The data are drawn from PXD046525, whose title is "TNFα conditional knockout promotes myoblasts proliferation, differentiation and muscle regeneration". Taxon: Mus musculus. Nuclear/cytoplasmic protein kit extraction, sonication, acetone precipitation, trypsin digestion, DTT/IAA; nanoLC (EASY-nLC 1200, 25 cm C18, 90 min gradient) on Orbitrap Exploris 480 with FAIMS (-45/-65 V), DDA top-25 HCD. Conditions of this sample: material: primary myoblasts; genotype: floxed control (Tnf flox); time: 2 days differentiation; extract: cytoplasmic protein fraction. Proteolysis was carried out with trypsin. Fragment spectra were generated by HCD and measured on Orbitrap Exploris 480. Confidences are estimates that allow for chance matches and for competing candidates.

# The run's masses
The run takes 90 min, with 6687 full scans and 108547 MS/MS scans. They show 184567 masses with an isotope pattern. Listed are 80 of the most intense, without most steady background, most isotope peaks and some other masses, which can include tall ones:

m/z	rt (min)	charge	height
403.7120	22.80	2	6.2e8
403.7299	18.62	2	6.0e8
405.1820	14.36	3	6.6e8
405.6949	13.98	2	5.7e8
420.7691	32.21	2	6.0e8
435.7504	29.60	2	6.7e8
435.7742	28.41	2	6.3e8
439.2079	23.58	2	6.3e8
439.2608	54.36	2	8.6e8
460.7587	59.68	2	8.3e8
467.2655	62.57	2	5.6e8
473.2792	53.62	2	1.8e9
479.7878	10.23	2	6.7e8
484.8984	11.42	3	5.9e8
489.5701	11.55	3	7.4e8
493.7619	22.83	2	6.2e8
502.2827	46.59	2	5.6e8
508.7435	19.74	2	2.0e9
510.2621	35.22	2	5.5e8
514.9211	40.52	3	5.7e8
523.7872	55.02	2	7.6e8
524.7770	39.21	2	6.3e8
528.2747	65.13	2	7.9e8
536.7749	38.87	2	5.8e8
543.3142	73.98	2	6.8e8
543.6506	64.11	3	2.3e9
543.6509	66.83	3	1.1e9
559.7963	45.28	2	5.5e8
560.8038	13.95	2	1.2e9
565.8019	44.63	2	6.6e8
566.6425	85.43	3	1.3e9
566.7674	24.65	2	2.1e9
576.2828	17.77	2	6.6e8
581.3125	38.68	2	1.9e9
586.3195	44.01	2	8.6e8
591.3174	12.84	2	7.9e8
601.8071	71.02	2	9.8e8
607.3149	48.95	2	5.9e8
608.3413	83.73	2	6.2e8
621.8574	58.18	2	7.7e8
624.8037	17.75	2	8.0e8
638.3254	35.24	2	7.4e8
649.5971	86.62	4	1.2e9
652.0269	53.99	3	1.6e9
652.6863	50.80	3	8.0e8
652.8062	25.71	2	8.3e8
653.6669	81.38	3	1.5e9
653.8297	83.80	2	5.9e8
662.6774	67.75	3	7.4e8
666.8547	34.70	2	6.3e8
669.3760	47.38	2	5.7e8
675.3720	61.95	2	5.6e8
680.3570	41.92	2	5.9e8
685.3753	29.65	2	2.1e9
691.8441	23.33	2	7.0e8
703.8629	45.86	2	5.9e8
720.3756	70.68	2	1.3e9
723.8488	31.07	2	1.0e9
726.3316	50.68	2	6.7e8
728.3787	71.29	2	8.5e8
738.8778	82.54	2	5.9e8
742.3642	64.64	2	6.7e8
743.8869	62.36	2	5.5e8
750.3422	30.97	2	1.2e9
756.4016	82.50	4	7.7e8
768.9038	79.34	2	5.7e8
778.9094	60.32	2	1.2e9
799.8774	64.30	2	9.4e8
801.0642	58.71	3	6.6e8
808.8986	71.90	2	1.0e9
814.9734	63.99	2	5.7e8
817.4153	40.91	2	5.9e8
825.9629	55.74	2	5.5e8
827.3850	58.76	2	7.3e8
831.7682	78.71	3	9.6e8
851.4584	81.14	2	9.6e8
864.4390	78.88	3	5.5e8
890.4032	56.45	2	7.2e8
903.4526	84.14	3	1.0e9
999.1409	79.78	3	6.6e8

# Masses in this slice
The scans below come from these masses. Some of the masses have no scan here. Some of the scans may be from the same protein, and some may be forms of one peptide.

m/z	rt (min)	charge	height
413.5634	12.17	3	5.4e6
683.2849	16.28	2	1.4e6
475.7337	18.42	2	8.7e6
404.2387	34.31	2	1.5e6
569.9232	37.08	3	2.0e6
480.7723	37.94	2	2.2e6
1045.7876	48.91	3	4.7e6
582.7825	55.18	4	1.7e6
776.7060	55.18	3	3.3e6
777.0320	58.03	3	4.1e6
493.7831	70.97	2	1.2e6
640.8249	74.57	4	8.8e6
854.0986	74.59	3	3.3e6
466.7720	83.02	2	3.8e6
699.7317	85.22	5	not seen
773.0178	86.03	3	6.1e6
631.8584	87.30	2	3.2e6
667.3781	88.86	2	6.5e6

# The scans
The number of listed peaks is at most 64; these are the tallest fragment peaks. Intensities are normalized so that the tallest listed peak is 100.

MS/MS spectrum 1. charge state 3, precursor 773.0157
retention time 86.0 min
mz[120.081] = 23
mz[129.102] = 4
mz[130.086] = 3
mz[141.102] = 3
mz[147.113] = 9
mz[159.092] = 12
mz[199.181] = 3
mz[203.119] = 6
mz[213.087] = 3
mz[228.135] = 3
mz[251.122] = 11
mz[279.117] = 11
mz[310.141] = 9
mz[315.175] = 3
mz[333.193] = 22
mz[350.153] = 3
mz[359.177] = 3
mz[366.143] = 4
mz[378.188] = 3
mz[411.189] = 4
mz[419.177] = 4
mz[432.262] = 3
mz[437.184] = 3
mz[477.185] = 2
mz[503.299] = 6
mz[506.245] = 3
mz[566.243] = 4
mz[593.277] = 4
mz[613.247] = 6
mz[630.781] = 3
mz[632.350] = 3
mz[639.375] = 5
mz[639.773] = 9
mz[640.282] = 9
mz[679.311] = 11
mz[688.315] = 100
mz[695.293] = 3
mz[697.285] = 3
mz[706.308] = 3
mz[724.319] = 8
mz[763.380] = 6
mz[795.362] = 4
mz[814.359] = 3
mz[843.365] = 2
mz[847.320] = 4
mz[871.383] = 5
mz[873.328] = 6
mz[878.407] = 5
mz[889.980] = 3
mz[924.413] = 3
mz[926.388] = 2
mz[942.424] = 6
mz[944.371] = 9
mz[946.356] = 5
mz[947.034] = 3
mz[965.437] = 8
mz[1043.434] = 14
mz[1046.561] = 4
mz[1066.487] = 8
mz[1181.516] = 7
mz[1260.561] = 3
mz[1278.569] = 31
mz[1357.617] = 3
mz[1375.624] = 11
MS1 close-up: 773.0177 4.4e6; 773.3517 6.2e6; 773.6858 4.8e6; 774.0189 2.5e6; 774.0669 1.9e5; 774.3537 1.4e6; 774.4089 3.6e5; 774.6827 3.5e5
Interpreted peaks: y1 +K (147.11) | y2 +W (333.19) | y3 +V (432.26) | y4 +A (503.30) | y6 +ME (763.38) | y7 +D (878.41) | y8 +S (965.44) | y9 +T (1066.49) | y10 +D (1181.52) | y11 +P (1278.57) | y12 +P (1375.62) | y12++ (688.32) | b2 +FM (279.12) | b3 +V (378.19) | b4 +Q (506.25) | b5 +S (593.28) | b6 +M (724.32) | b7 +F (871.38) | b8 +A (942.42) | y1-H2O (129.10) | y1-NH3 (130.09) | y11-H2O (1260.56) | y11-H2O++ (630.78) | y12-H2O (1357.62) | y12-H2O++ (679.31) | b6-H2O (706.31) | b8-H2O (924.41) | a2 (251.12) | int PD (213.09) | int VQ (228.14) | int PPD (310.14) | int MFA (350.15) | int MVQ (359.18) | int PPDT (411.19) | int SMFA (437.18) | int PPDTSD (613.25) | imm(F) (120.08) | imm(W) (159.09)
Possible sequences: {"FMVQSMFAPPDTSDMEAVWK": "99%"}
From: Vesicle-associated membrane protein-associated protein B (Vapb, Q9QY76)

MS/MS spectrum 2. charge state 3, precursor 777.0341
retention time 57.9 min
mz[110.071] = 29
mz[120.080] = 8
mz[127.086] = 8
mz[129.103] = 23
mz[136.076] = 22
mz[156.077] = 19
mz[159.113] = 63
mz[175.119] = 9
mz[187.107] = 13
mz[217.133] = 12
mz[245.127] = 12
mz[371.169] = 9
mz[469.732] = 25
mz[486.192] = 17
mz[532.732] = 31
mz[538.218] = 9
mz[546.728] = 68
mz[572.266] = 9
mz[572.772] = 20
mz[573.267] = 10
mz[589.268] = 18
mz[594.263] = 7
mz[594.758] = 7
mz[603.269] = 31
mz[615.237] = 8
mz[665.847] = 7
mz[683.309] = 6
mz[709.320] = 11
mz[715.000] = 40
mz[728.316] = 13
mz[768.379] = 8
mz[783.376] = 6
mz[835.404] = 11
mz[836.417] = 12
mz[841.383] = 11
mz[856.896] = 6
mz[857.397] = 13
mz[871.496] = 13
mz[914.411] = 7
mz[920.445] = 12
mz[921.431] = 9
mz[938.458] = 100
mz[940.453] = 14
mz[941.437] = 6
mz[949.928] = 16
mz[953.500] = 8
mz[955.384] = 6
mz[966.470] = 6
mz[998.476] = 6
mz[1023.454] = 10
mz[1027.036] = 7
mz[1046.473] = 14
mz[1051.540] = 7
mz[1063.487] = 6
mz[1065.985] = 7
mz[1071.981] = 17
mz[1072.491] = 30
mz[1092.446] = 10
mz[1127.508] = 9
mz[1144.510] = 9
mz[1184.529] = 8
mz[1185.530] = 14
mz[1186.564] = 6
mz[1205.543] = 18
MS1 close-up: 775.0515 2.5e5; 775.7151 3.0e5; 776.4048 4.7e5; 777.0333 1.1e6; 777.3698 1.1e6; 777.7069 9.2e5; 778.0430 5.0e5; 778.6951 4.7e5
Interpreted peaks: y1 +H (156.08) | y3 +NT (371.17) | y4 +N[Deamidated] (486.19) | y5 +E (615.24) | y6 +L (728.32) | y8 +PL (938.46) | y8++ (469.73) | y9 +L (1051.54) | y15++ (856.90) | y16++ +D (914.41) | y17++ +A (949.93) | y18++ +F (1023.45) | y19++ +P (1071.98) | y19+++ (715.00) | b2 +SV (187.11) | y8-H2O (920.45) | y8-NH3 (921.43) | y17-NH3++ (941.44) | y19-NH3++ (1063.49) | a2 (159.11) | imm(H) (110.07) | imm(F) (120.08) | y19++ isotope (1072.49)
Possible sequences: {"SVPFADGHTDNHLPLLEN[Deamidated]NTH": "90%", "SVPFADGHTDNHLPLLENN[Deamidated]TH": "5%"}
From: Endoplasmic reticulum-Golgi intermediate compartment protein 2 (Ergic2, Q9CR89)

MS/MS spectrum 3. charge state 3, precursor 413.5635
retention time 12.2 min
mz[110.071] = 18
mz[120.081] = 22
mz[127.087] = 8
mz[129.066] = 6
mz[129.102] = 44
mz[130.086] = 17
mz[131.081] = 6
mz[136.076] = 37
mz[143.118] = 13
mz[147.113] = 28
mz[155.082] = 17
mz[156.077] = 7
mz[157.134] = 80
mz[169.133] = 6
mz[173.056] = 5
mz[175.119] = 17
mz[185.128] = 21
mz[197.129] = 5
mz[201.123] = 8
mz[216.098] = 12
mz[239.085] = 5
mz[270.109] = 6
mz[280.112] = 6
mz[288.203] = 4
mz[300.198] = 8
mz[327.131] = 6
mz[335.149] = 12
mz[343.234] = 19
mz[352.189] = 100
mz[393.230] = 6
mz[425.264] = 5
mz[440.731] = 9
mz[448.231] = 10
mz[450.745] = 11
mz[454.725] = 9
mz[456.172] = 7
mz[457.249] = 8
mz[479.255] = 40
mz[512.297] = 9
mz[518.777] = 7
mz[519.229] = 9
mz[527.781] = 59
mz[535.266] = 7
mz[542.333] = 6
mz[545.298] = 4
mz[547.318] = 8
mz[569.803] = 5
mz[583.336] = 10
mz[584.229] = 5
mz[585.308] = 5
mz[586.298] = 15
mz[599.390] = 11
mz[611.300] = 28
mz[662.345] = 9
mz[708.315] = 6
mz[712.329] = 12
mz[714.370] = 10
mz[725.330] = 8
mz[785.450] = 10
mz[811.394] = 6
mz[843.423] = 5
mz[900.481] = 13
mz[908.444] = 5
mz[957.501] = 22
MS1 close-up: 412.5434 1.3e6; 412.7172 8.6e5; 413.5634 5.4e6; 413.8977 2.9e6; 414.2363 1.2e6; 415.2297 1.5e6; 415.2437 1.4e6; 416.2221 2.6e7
Interpreted peaks: y1 +K (147.11) | y3 +PV (343.23) | y6 +GAK (599.39) | y6++ (300.20) | y8 +GE (785.45) | y8++ (393.23) | y9 +N[Deamidated] (900.48) | y9++ (450.75) | y10 +G (957.50) | y10++ (479.26) | y11++ +P (527.78) | y11+++ (352.19) | b2 +AL (185.13) | y1-H2O (129.10) | y1-NH3 (130.09) | y11-H2O++ (518.78) | a2 (157.13) | int PGN[Deamidated] (270.11) | int PGN[Deamidated]G (327.13) | int PGN[Deamidated]GE (456.17)
Possible sequences: {"ALPGN[Deamidated]GEGAKPVK": "99%"}
From: Transmembrane protein 119 (Tmem119, Q8R138)

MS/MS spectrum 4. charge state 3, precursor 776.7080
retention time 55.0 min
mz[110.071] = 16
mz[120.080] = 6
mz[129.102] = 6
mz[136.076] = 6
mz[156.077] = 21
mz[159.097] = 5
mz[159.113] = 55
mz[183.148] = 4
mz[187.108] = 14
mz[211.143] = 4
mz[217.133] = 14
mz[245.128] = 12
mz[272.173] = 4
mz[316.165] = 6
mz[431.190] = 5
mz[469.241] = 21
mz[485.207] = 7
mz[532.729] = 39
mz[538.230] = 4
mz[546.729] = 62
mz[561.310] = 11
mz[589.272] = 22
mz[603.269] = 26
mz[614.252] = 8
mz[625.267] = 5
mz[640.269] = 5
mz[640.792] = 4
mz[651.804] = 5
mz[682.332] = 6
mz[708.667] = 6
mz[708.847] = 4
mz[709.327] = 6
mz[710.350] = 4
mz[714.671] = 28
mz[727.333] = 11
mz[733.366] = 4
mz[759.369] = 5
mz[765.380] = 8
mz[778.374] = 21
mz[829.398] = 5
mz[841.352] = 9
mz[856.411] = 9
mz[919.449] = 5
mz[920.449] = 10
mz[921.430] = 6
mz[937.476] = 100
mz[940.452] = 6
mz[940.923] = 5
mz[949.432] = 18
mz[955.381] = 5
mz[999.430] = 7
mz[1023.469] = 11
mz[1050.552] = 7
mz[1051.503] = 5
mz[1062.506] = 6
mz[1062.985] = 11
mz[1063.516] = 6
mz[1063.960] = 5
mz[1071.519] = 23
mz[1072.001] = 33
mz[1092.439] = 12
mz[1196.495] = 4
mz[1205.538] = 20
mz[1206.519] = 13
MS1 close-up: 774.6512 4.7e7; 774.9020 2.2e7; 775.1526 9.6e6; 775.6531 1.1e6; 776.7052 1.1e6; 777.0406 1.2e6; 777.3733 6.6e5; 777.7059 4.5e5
Against scan 2, this peptide measures about 0.98 Da lighter. Shared peaks include scan 2's b2 and y1. Moved by the same mass, divided by the ion's charge: scan 2's y4 to 485.21, y5 to 614.25, y6 to 727.33, y8 to 937.48, y8++ to 469.24.
Interpreted peaks: y1 +H (156.08) | y4 +NNT (485.21) | y5 +E (614.25) | y6 +L (727.33) | y8 +PL (937.48) | y8++ (469.24) | y9 +L (1050.55) | y12++ +DNH (708.85) | y13++ +T (759.37) | y15++ +GH (856.41) | y17++ +AD (949.43) | y19++ +PF (1071.52) | y19+++ (714.67) | b2 +SV (187.11) | y6-H2O (709.33) | y8-H2O (919.45) | y8-NH3 (920.45) | y17-H2O++ (940.45) | y17-NH3++ (940.92) | y19-H2O++ (1062.51) | y19-NH3++ (1062.99) | a2 (159.11) | int LP-CO (183.15) | int LP (211.14) | int PF-CO (217.13) | int PF (245.13) | int PFA (316.17) | int PFAD (431.19) | imm(H) (110.07) | imm(F) (120.08)
Possible sequences: {"SVPFADGHTDNHLPLLENNTH": "99%"}
From: Endoplasmic reticulum-Golgi intermediate compartment protein 2 (Ergic2, Q9CR89)

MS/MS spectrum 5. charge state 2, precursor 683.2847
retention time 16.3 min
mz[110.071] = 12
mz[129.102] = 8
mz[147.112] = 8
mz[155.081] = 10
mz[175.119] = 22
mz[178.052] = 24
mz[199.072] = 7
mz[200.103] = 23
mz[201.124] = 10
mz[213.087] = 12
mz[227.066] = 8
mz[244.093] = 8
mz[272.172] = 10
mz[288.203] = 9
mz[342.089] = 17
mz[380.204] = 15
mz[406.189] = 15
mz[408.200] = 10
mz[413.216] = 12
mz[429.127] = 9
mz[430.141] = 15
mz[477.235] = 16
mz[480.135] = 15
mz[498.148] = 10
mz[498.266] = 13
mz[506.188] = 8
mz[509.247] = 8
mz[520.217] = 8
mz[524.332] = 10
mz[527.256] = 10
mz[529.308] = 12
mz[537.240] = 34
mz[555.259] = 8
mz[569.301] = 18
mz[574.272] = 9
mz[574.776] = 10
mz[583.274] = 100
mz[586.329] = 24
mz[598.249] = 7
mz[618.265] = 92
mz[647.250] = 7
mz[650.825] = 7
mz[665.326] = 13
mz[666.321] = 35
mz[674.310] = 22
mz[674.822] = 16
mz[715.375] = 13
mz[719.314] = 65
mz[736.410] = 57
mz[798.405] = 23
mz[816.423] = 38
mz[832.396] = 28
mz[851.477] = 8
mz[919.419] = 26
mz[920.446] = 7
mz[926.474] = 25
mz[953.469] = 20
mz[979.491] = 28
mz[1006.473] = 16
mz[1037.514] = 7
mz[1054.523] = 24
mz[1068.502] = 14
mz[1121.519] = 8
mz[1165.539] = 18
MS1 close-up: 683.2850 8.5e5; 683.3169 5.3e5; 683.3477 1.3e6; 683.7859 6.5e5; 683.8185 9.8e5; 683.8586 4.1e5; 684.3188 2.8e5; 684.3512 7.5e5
Interpreted peaks: y1 +R (175.12) | y3 +AC[Carbamidomethyl] (406.19) | y5 +PD (618.27) | y6 +T (719.31) | y7 +L (832.40) | y8 +S (919.42) | y9 +S (1006.47) | b6 (647.25) | b2-H2O (227.07) | b3-H2O (342.09) | b4-H2O (429.13)
Possible sequences: {"EDDSSLTPDAC[Carbamidomethyl]R": "99%"}
From: Endoplasmic reticulum-Golgi intermediate compartment protein 2 (Ergic2, Q9CR89)
Another precursor seems to contribute: GAALQQTQAPEPR (2+), giving b3 (200.10) | y2 (272.17) | y4 (498.27) | b6 (569.30) | b8 (798.41) | y8 (926.47) | y9 (1054.52)

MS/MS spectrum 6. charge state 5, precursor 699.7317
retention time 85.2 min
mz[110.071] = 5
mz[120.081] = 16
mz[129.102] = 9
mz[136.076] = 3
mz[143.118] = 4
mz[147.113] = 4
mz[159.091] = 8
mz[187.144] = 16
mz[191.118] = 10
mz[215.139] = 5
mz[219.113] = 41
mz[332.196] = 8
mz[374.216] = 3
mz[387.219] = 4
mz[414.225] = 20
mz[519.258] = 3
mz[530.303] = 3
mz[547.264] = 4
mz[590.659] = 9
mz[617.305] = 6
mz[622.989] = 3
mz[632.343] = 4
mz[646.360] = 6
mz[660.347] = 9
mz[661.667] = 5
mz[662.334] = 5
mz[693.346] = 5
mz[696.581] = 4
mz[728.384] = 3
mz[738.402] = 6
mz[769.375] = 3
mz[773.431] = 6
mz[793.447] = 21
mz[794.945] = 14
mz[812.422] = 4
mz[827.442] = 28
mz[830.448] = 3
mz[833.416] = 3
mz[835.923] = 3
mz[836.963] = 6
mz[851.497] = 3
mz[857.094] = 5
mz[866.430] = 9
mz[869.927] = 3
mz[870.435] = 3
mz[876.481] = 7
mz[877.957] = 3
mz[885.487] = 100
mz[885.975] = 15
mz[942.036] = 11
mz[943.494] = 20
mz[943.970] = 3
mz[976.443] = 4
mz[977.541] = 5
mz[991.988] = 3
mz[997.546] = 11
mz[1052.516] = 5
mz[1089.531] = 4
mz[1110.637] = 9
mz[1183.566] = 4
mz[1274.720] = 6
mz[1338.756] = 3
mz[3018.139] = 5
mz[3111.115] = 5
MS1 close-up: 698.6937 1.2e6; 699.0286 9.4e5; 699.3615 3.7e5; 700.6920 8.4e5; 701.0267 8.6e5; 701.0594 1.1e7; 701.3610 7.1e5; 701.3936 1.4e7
Interpreted peaks: -
Possible sequences: unknown

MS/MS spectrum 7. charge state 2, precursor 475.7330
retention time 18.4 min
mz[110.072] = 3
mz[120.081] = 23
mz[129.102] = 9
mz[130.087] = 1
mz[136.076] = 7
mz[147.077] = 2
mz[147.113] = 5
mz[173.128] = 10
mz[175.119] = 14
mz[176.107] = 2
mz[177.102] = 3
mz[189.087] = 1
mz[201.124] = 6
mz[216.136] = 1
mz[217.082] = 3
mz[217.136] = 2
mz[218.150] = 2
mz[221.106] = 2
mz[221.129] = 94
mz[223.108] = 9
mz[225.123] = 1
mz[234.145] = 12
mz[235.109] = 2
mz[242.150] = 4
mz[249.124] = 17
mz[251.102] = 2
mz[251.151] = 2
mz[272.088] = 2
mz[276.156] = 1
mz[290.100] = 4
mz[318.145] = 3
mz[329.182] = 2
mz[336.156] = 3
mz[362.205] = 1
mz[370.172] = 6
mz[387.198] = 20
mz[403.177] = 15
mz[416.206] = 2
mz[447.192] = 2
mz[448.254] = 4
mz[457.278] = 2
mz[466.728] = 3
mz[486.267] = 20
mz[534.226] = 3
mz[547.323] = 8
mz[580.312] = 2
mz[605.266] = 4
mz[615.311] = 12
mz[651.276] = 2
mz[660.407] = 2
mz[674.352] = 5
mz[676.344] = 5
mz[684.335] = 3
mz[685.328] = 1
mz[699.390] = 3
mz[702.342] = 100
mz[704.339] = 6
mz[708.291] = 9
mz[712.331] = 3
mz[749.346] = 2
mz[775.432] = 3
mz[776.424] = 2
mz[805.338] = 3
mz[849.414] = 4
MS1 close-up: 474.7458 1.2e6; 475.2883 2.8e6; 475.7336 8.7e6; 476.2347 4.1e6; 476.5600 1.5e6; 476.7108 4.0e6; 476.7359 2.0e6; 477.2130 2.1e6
Interpreted peaks: y1 +R (175.12) | y3 +PD (387.20) | y4 +V (486.27) | y5 +E (615.31) | y6 +S (702.34) | y7 +F (849.41) | b2 +TF (249.12) | b3 +S (336.16) | y3-NH3 (370.17) | y6-H2O (684.34) | y7-H2O++ (416.21) | b3-H2O (318.15) | b4-H2O (447.19) | a2 (221.13) | precursor-H2O++ (466.73) | int SE-CO (189.09) | int SE (217.08) | int FS (235.11) | imm(F) (120.08)
Possible sequences: {"TFSEVPDR": "99%"}
From: Transmembrane protein 119 (Tmem119, Q8R138)

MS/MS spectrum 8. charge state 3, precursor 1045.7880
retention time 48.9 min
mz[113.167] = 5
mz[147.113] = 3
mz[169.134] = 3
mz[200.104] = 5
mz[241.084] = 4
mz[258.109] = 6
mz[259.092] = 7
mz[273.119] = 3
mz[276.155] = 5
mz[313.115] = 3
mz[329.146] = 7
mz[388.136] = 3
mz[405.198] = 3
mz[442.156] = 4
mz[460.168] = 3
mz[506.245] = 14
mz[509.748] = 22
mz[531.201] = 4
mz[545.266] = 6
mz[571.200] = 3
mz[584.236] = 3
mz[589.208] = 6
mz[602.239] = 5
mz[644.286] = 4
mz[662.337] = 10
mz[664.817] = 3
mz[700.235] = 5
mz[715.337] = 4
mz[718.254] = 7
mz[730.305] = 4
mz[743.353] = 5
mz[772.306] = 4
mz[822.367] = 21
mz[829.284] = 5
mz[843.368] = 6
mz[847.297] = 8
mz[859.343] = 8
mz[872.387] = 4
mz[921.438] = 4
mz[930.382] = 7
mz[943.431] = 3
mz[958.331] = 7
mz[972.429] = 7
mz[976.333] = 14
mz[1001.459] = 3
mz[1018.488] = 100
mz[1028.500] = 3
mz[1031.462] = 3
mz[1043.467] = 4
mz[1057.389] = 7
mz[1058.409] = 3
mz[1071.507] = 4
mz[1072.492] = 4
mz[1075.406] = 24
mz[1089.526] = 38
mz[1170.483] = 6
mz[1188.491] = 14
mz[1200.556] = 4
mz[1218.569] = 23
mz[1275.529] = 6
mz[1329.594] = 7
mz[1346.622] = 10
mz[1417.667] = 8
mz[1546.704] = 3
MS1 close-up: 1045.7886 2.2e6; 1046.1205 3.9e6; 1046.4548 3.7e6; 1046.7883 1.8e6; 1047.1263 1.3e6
Interpreted peaks: y1 +K (147.11) | y2 +E (276.16) | y3 +E (405.20) | y4 +T (506.25) | y6 +GV (662.34) | y7 +C[Carbamidomethyl] (822.37) | y8 +V (921.44) | y9 +P (1018.49) | y9++ (509.75) | y10 +A (1089.53) | y10++ (545.27) | y11 +E (1218.57) | y12 +Q (1346.62) | y13 +A (1417.67) | y14 +E (1546.70) | b5 (460.17) | b6 +E (589.21) | b7 +E (718.25) | b8 +E (847.30) | b9 +E (976.33) | b10 +V (1075.41) | b11 +L (1188.49) | b12 +S (1275.53) | y9-NH3 (1001.46) | y10-H2O (1071.51) | y10-NH3 (1072.49) | y11-H2O (1200.56) | y12-NH3 (1329.59) | y12-H2O++ (664.82) | b4-H2O (313.12) | b5-H2O (442.16) | b6-H2O (571.20) | b8-H2O (829.28) | b9-H2O (958.33) | b10-H2O (1057.39) | b11-H2O (1170.48) | int AQ (200.10) | int EE-H2O (241.08) | int QE (258.11) | int EE (259.09) | int SGQ (273.12) | int EAQ (329.15) | int EEE (388.14)
Possible sequences: {"GGSEEEEEEVLSGQEEAQEAPVC[Carbamidomethyl]GVTEEK": "99%"}
From: Transmembrane protein 119 (Tmem119, Q8R138)

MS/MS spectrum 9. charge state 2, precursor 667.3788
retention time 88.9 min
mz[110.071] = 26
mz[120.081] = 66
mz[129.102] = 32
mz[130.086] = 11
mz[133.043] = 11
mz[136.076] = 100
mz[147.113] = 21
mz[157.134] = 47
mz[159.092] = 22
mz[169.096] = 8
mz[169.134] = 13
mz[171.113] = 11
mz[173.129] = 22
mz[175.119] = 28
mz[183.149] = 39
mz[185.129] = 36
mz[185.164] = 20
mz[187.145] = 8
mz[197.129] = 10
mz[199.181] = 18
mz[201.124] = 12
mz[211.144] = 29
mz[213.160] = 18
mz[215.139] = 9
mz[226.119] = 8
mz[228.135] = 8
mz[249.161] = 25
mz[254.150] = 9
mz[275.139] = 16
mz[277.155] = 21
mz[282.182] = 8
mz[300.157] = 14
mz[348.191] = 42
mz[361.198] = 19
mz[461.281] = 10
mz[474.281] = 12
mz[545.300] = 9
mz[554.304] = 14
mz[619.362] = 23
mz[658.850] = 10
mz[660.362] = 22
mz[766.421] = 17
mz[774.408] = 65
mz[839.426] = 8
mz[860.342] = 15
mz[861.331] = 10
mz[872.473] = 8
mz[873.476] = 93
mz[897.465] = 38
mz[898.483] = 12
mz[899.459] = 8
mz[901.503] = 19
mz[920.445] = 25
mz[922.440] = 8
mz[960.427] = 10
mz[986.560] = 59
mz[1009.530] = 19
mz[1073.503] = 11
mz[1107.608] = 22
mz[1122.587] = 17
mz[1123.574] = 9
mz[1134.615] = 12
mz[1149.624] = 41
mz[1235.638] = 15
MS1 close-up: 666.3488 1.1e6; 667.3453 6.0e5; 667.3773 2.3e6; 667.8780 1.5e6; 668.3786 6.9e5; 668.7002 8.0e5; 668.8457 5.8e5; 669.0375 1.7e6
Interpreted peaks: y1 +R (175.12) | y2 +W (361.20) | y3 +I (474.28) | y4 +W (660.36) | y5 +N (774.41) | y6 +V (873.48) | y7 +L (986.56) | y8 +Y (1149.62) | b2 +AL (185.13) | b3 +Y (348.19) | b4 +L (461.28) | a2 (157.13) | precursor-NH3++ (658.85) | int LV-CO (185.16) | int LV (213.16) | int LY-CO (249.16) | int LY (277.16) | imm(Y) (136.08) | imm(W) (159.09)
Possible sequences: {"ALYLVNWIWR": "99%"}
From: ER lumen protein-retaining receptor 2 (Kdelr2, Q9CQM2)

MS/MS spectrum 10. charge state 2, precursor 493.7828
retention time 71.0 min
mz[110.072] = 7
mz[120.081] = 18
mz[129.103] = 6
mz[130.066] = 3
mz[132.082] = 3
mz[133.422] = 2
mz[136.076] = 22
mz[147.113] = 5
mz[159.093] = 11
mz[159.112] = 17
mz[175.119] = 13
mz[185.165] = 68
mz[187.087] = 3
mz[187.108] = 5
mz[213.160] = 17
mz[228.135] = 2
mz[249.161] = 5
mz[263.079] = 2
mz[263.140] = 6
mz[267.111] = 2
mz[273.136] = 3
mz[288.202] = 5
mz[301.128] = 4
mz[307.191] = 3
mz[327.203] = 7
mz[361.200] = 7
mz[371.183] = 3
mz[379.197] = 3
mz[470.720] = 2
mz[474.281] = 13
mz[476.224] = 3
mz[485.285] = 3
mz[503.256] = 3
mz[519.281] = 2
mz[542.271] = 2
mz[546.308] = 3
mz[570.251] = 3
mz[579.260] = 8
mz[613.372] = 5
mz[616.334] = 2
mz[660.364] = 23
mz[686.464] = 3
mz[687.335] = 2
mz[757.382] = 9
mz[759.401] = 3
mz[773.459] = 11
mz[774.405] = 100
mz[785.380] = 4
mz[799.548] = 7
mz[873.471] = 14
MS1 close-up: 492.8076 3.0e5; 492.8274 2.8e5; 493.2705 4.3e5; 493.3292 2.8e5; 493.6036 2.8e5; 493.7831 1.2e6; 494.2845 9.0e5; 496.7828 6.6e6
Compared with scan 9, this peptide measures about 347.19 Da lighter. Recurring here: scan 9's y1, y2, y3, y4, y5 and y6.
Interpreted peaks: y1 +R (175.12) | y2 +W (361.20) | y3 +I (474.28) | y4 +W (660.36) | y5 +N (774.41) | y6 +V (873.47) | b2 +LV (213.16) | b3 +N (327.20) | y5-NH3 (757.38) | y5-NH3++ (379.20) | a2 (185.17) | int NW-CO (273.14) | int NW (301.13) | imm(W) (159.09)
Possible sequences: {"LVNWIWR": "99%"}
From: ER lumen protein-retaining receptor 2 (Kdelr2, Q9CQM2)

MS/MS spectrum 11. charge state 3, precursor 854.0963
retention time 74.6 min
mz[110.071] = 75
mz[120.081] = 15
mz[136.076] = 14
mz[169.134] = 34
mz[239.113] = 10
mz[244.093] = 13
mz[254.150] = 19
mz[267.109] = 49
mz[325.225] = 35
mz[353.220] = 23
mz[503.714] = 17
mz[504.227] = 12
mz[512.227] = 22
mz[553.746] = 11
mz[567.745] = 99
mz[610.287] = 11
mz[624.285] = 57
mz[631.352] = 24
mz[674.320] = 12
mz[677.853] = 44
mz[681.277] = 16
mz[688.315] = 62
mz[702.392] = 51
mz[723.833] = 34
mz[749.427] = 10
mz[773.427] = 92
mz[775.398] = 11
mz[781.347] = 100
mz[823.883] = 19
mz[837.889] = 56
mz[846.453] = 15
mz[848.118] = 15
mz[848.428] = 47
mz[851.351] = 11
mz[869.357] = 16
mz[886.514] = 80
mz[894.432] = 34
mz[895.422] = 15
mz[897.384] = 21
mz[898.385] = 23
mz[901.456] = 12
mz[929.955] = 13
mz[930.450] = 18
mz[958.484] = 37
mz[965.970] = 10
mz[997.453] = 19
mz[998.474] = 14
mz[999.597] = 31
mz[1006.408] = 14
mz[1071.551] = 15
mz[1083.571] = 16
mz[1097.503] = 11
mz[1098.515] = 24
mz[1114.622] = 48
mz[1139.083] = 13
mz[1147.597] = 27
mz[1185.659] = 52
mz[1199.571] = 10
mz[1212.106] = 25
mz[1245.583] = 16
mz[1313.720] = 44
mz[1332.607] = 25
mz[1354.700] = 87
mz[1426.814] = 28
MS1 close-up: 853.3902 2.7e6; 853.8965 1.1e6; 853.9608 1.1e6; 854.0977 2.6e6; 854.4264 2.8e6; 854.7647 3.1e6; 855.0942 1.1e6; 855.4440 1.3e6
Interpreted peaks: y5 (631.35) | y6 +A (702.39) | y7 +A (773.43) | y8 +L (886.51) | y9 +I (999.60) | y10 +D (1114.62) | y11 +A (1185.66) | y12 +Q (1313.72) | y13 +L (1426.81) | y15++ +HQ (846.45) | y21++ (1147.60) | y22++ +E (1212.11) | b2 +HE (267.11) | b6 (681.28) | b8 +TS (869.36) | b9 +H (1006.41) | b9++ (503.71) | b10++ +Q (567.75) | b11++ +L (624.29) | b12++ +Q (688.32) | b13++ +A (723.83) | b14++ +D (781.35) | b15++ +I (837.89) | b16++ +L (894.43) | b17++ +A (929.96) | y21-NH3++ (1139.08) | b8-H2O (851.35) | a2 (239.11) | precursor-NH3+++ (848.43) | imm(H) (110.07) | b17++ isotope (930.45)
Possible sequences: {"HEEGLDTSHQLQADILAATQNLR": "99%"}
From: Transmembrane protein 119 (Tmem119, Q8R138)
Another precursor seems to contribute: VGPVPWLGPQTDEAIK (2+), giving b3 (254.15) | b4 (353.22) | y8 (901.46) | y9 (958.48) | y12 (1354.70)

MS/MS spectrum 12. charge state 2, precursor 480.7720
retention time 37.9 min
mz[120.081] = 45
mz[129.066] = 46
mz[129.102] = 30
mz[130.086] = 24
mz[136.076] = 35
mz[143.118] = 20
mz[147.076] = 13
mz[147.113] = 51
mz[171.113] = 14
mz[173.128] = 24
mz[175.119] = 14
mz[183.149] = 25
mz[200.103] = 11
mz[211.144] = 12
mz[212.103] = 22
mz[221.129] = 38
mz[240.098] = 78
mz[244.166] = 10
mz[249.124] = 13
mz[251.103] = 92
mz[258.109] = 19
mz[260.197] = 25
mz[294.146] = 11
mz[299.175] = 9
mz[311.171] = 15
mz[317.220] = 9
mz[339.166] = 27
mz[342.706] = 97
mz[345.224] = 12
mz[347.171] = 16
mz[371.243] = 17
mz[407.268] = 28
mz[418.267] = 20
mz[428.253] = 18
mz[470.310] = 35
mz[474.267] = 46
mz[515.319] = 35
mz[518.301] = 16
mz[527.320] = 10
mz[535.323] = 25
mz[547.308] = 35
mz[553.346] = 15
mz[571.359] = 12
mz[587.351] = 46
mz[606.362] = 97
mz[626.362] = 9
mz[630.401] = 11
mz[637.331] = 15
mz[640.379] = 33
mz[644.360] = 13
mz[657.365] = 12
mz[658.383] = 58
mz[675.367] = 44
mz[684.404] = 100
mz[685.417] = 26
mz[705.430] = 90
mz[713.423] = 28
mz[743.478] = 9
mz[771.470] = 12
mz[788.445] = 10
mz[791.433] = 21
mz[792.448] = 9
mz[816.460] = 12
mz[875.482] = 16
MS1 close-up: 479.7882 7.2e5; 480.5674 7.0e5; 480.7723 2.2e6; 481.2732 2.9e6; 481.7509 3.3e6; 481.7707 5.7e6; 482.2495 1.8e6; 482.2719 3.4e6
Interpreted peaks: y1 +K (147.11) | y2 +L (260.20) | y3 +G (317.22) | b4 (428.25) | y1-H2O (129.10) | y1-NH3 (130.09) | b3-H2O (311.17)
Possible sequences: {"KEAVTDGLK": "50%"}
From: DNA repair protein RAD52 homolog (Rad52, P43352), if the peptide is right

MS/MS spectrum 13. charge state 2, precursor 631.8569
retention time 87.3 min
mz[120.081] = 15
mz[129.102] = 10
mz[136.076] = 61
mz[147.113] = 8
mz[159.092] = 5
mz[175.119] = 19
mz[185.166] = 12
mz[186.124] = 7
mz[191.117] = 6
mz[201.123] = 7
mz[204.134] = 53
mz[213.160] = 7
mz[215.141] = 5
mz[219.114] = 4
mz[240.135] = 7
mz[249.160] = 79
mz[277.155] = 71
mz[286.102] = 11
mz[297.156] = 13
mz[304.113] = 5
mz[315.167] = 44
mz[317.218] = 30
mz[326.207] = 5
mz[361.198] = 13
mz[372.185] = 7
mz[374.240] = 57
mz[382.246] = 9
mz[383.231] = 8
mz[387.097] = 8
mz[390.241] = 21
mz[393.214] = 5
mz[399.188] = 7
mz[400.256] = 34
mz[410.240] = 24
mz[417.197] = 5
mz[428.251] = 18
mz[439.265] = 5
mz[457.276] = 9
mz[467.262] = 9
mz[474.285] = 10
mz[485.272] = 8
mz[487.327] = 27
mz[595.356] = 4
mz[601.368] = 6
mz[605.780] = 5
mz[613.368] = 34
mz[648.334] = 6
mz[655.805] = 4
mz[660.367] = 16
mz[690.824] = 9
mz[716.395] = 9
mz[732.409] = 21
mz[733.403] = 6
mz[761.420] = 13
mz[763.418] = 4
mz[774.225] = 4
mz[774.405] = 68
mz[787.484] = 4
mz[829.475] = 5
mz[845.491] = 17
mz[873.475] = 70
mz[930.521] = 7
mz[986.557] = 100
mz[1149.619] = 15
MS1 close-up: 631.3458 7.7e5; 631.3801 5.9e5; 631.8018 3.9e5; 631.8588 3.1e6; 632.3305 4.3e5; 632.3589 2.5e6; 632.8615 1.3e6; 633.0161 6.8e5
Against scan 9, this peptide measures about 71.04 Da lighter. The peaks in common include that scan's y1, y2, y3, y4, y5, y6, y7 and y8. Moved by the same mass: that scan's b3 to 277.16 (b2 here), b4 to 390.24 (b3 here).
Interpreted peaks: y1 +R (175.12) | y2 +W (361.20) | y3 +I (474.29) | y4 +W (660.37) | y5 +N (774.41) | y6 +V (873.48) | y7 +L (986.56) | y8 +Y (1149.62) | b2 +LY (277.16) | b3 +L (390.24) | y7-NH3++ (485.27) | a2 (249.16) | int LV-CO (185.17) | int LV (213.16) | imm(Y) (136.08) | imm(W) (159.09)
Possible sequences: {"LYLVNWIWR": "99%"}
From: ER lumen protein-retaining receptor 2 (Kdelr2, Q9CQM2)

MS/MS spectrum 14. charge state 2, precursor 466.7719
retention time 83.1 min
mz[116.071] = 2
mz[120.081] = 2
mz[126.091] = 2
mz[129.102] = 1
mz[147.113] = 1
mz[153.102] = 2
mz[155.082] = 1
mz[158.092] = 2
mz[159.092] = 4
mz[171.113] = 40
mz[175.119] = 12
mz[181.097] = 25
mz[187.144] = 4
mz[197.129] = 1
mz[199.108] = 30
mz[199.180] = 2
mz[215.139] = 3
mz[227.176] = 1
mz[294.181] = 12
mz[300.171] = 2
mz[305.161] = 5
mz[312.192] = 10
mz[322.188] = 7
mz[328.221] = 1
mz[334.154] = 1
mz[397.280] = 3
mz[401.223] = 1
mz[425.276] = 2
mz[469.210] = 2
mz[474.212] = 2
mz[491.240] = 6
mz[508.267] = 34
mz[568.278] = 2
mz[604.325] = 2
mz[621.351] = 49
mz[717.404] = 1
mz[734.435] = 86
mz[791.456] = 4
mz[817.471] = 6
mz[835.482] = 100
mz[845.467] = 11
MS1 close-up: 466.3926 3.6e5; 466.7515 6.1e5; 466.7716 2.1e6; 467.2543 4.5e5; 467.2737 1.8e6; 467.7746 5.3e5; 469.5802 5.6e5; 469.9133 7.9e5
Interpreted peaks: -
Possible sequences: no confident match

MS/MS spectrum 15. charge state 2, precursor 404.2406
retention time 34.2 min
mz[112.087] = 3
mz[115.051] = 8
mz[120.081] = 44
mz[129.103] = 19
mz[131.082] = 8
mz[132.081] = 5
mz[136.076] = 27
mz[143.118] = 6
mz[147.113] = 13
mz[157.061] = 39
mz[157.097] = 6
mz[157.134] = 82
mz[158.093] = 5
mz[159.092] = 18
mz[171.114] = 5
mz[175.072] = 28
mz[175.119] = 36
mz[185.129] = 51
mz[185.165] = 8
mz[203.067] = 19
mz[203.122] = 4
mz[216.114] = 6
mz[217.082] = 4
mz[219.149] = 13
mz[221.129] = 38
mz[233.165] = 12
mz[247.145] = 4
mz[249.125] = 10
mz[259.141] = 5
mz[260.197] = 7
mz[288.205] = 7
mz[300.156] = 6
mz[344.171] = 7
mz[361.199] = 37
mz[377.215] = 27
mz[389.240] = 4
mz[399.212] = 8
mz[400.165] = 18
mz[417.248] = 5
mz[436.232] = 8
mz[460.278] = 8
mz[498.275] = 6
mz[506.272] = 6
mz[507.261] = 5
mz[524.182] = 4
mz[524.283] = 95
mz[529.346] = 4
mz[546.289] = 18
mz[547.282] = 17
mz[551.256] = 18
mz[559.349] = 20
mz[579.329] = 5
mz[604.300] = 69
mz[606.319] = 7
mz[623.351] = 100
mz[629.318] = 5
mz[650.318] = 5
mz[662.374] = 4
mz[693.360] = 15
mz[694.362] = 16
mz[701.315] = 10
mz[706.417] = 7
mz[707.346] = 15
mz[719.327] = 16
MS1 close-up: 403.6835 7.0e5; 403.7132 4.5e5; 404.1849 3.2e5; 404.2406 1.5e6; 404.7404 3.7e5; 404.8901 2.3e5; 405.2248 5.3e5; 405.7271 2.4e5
Interpreted peaks: y1 +R (175.12) | y3 +TT (377.22) | y4 +F (524.28) | y5 +V (623.35) | b2 +AL (185.13) | y1-NH3 (158.09) | y2-NH3 (259.14) | y4-H2O (506.27) | y4-NH3 (507.26) | y5-NH3 (606.32) | a2 (157.13) | int VF-CO (219.15) | int FT-CO (221.13) | int VF (247.15) | int FT (249.13) | imm(R-NH3) (112.09) | imm(F) (120.08)
Possible sequences: {"ALVFTTR": "95%"}
From: ER lumen protein-retaining receptor 2 (Kdelr2, Q9CQM2) (or a close relative)

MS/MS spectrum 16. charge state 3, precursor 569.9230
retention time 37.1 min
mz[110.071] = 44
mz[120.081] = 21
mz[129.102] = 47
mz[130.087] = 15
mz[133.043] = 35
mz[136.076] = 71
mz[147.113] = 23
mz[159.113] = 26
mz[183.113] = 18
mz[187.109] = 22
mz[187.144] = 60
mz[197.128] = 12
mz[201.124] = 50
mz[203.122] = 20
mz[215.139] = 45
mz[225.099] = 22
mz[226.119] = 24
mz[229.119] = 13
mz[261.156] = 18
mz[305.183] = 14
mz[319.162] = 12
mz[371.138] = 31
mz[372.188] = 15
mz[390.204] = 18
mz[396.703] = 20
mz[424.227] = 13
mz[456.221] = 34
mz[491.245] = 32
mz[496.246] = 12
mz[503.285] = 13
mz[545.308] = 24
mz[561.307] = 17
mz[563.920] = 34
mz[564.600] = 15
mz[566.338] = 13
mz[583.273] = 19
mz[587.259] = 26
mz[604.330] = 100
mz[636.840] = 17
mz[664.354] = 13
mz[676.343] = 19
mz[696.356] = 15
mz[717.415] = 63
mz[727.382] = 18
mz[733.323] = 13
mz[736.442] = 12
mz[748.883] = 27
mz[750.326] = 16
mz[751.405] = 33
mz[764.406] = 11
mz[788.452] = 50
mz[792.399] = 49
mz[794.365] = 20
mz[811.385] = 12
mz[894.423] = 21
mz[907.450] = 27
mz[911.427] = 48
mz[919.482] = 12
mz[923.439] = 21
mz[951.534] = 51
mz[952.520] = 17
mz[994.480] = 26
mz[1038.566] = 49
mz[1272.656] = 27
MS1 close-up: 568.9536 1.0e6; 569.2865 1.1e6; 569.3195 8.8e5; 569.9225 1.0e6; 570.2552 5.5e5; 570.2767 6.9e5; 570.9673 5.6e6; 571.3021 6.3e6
Interpreted peaks: y1 +K (147.11) | y3 +GD (319.16) | y4 +H (456.22) | y5 +M (587.26) | y6 +Y (750.33) | y12++ (733.32) | y1-H2O (129.10) | y1-NH3 (130.09) | b5-H2O (583.27) | b6-H2O (696.36) | b7-H2O (811.39) | a2 (215.14) | precursor-H2O+++ (563.92) | imm(H) (110.07) | imm(Y) (136.08)
Possible sequences: {"ELDKDLDEYMHGDK": "90%"}
From: Phosphorylated adapter RNA export protein (Phax, Q9JJT9)
Another precursor seems to contribute: EVC[Carbamidomethyl]FTIENK (2+), giving b2 (229.12) | y2 (261.16) | y4 (503.29) | y5 (604.33) | y6 (751.41) | y7 (911.43)

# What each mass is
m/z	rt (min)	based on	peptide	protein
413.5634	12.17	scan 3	ALPGN[Deamidated]GEGAKPVK	Tmem119
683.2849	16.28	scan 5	EDDSSLTPDAC[Carbamidomethyl]R	Ergic2
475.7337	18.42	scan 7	TFSEVPDR	Tmem119
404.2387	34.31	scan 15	ALVFTTR	Kdelr2 (or a close relative)
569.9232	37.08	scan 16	ELDKDLDEYMHGDK	Phax
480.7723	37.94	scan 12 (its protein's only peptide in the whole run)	KEAVTDGLK (uncertain)	Rad52, if the peptide is right (rests on one peptide)
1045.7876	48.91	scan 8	GGSEEEEEEVLSGQEEAQEAPVC[Carbamidomethyl]GVTEEK	Tmem119
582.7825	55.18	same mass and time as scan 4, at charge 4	SVPFADGHTDNHLPLLENNTH	Ergic2
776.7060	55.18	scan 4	SVPFADGHTDNHLPLLENNTH	Ergic2
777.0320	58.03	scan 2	SVPFADGHTDNHLPLLEN[Deamidated]NTH (site uncertain)	Ergic2
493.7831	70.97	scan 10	LVNWIWR	Kdelr2
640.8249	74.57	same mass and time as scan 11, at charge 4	HEEGLDTSHQLQADILAATQNLR	Tmem119
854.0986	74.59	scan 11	HEEGLDTSHQLQADILAATQNLR	Tmem119
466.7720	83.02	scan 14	unknown	-
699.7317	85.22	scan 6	unknown	-
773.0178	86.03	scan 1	FMVQSMFAPPDTSDMEAVWK	Vapb
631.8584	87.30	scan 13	LYLVNWIWR	Kdelr2
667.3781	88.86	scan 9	ALYLVNWIWR	Kdelr2

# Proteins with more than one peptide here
- Scans 2, 4 and 5: 2 peptides of Endoplasmic reticulum-Golgi intermediate compartment protein 2 (Ergic2, Q9CR89). These scans cover residues 160-171 and 357-377 of its 377 residues.
- Scans 3, 7, 8 and 11: 4 peptides of Transmembrane protein 119 (Tmem119, Q8R138). These scans cover residues 144-151, 157-179 and 184-225 of its 280 residues.
- Scans 9, 10, 13 and 15: 4 peptides of ER lumen protein-retaining receptor 2 (Kdelr2, Q9CQM2). These scans cover residues 41-47 and 160-169 of its 212 residues. 1 of the peptides could also come from a close relative.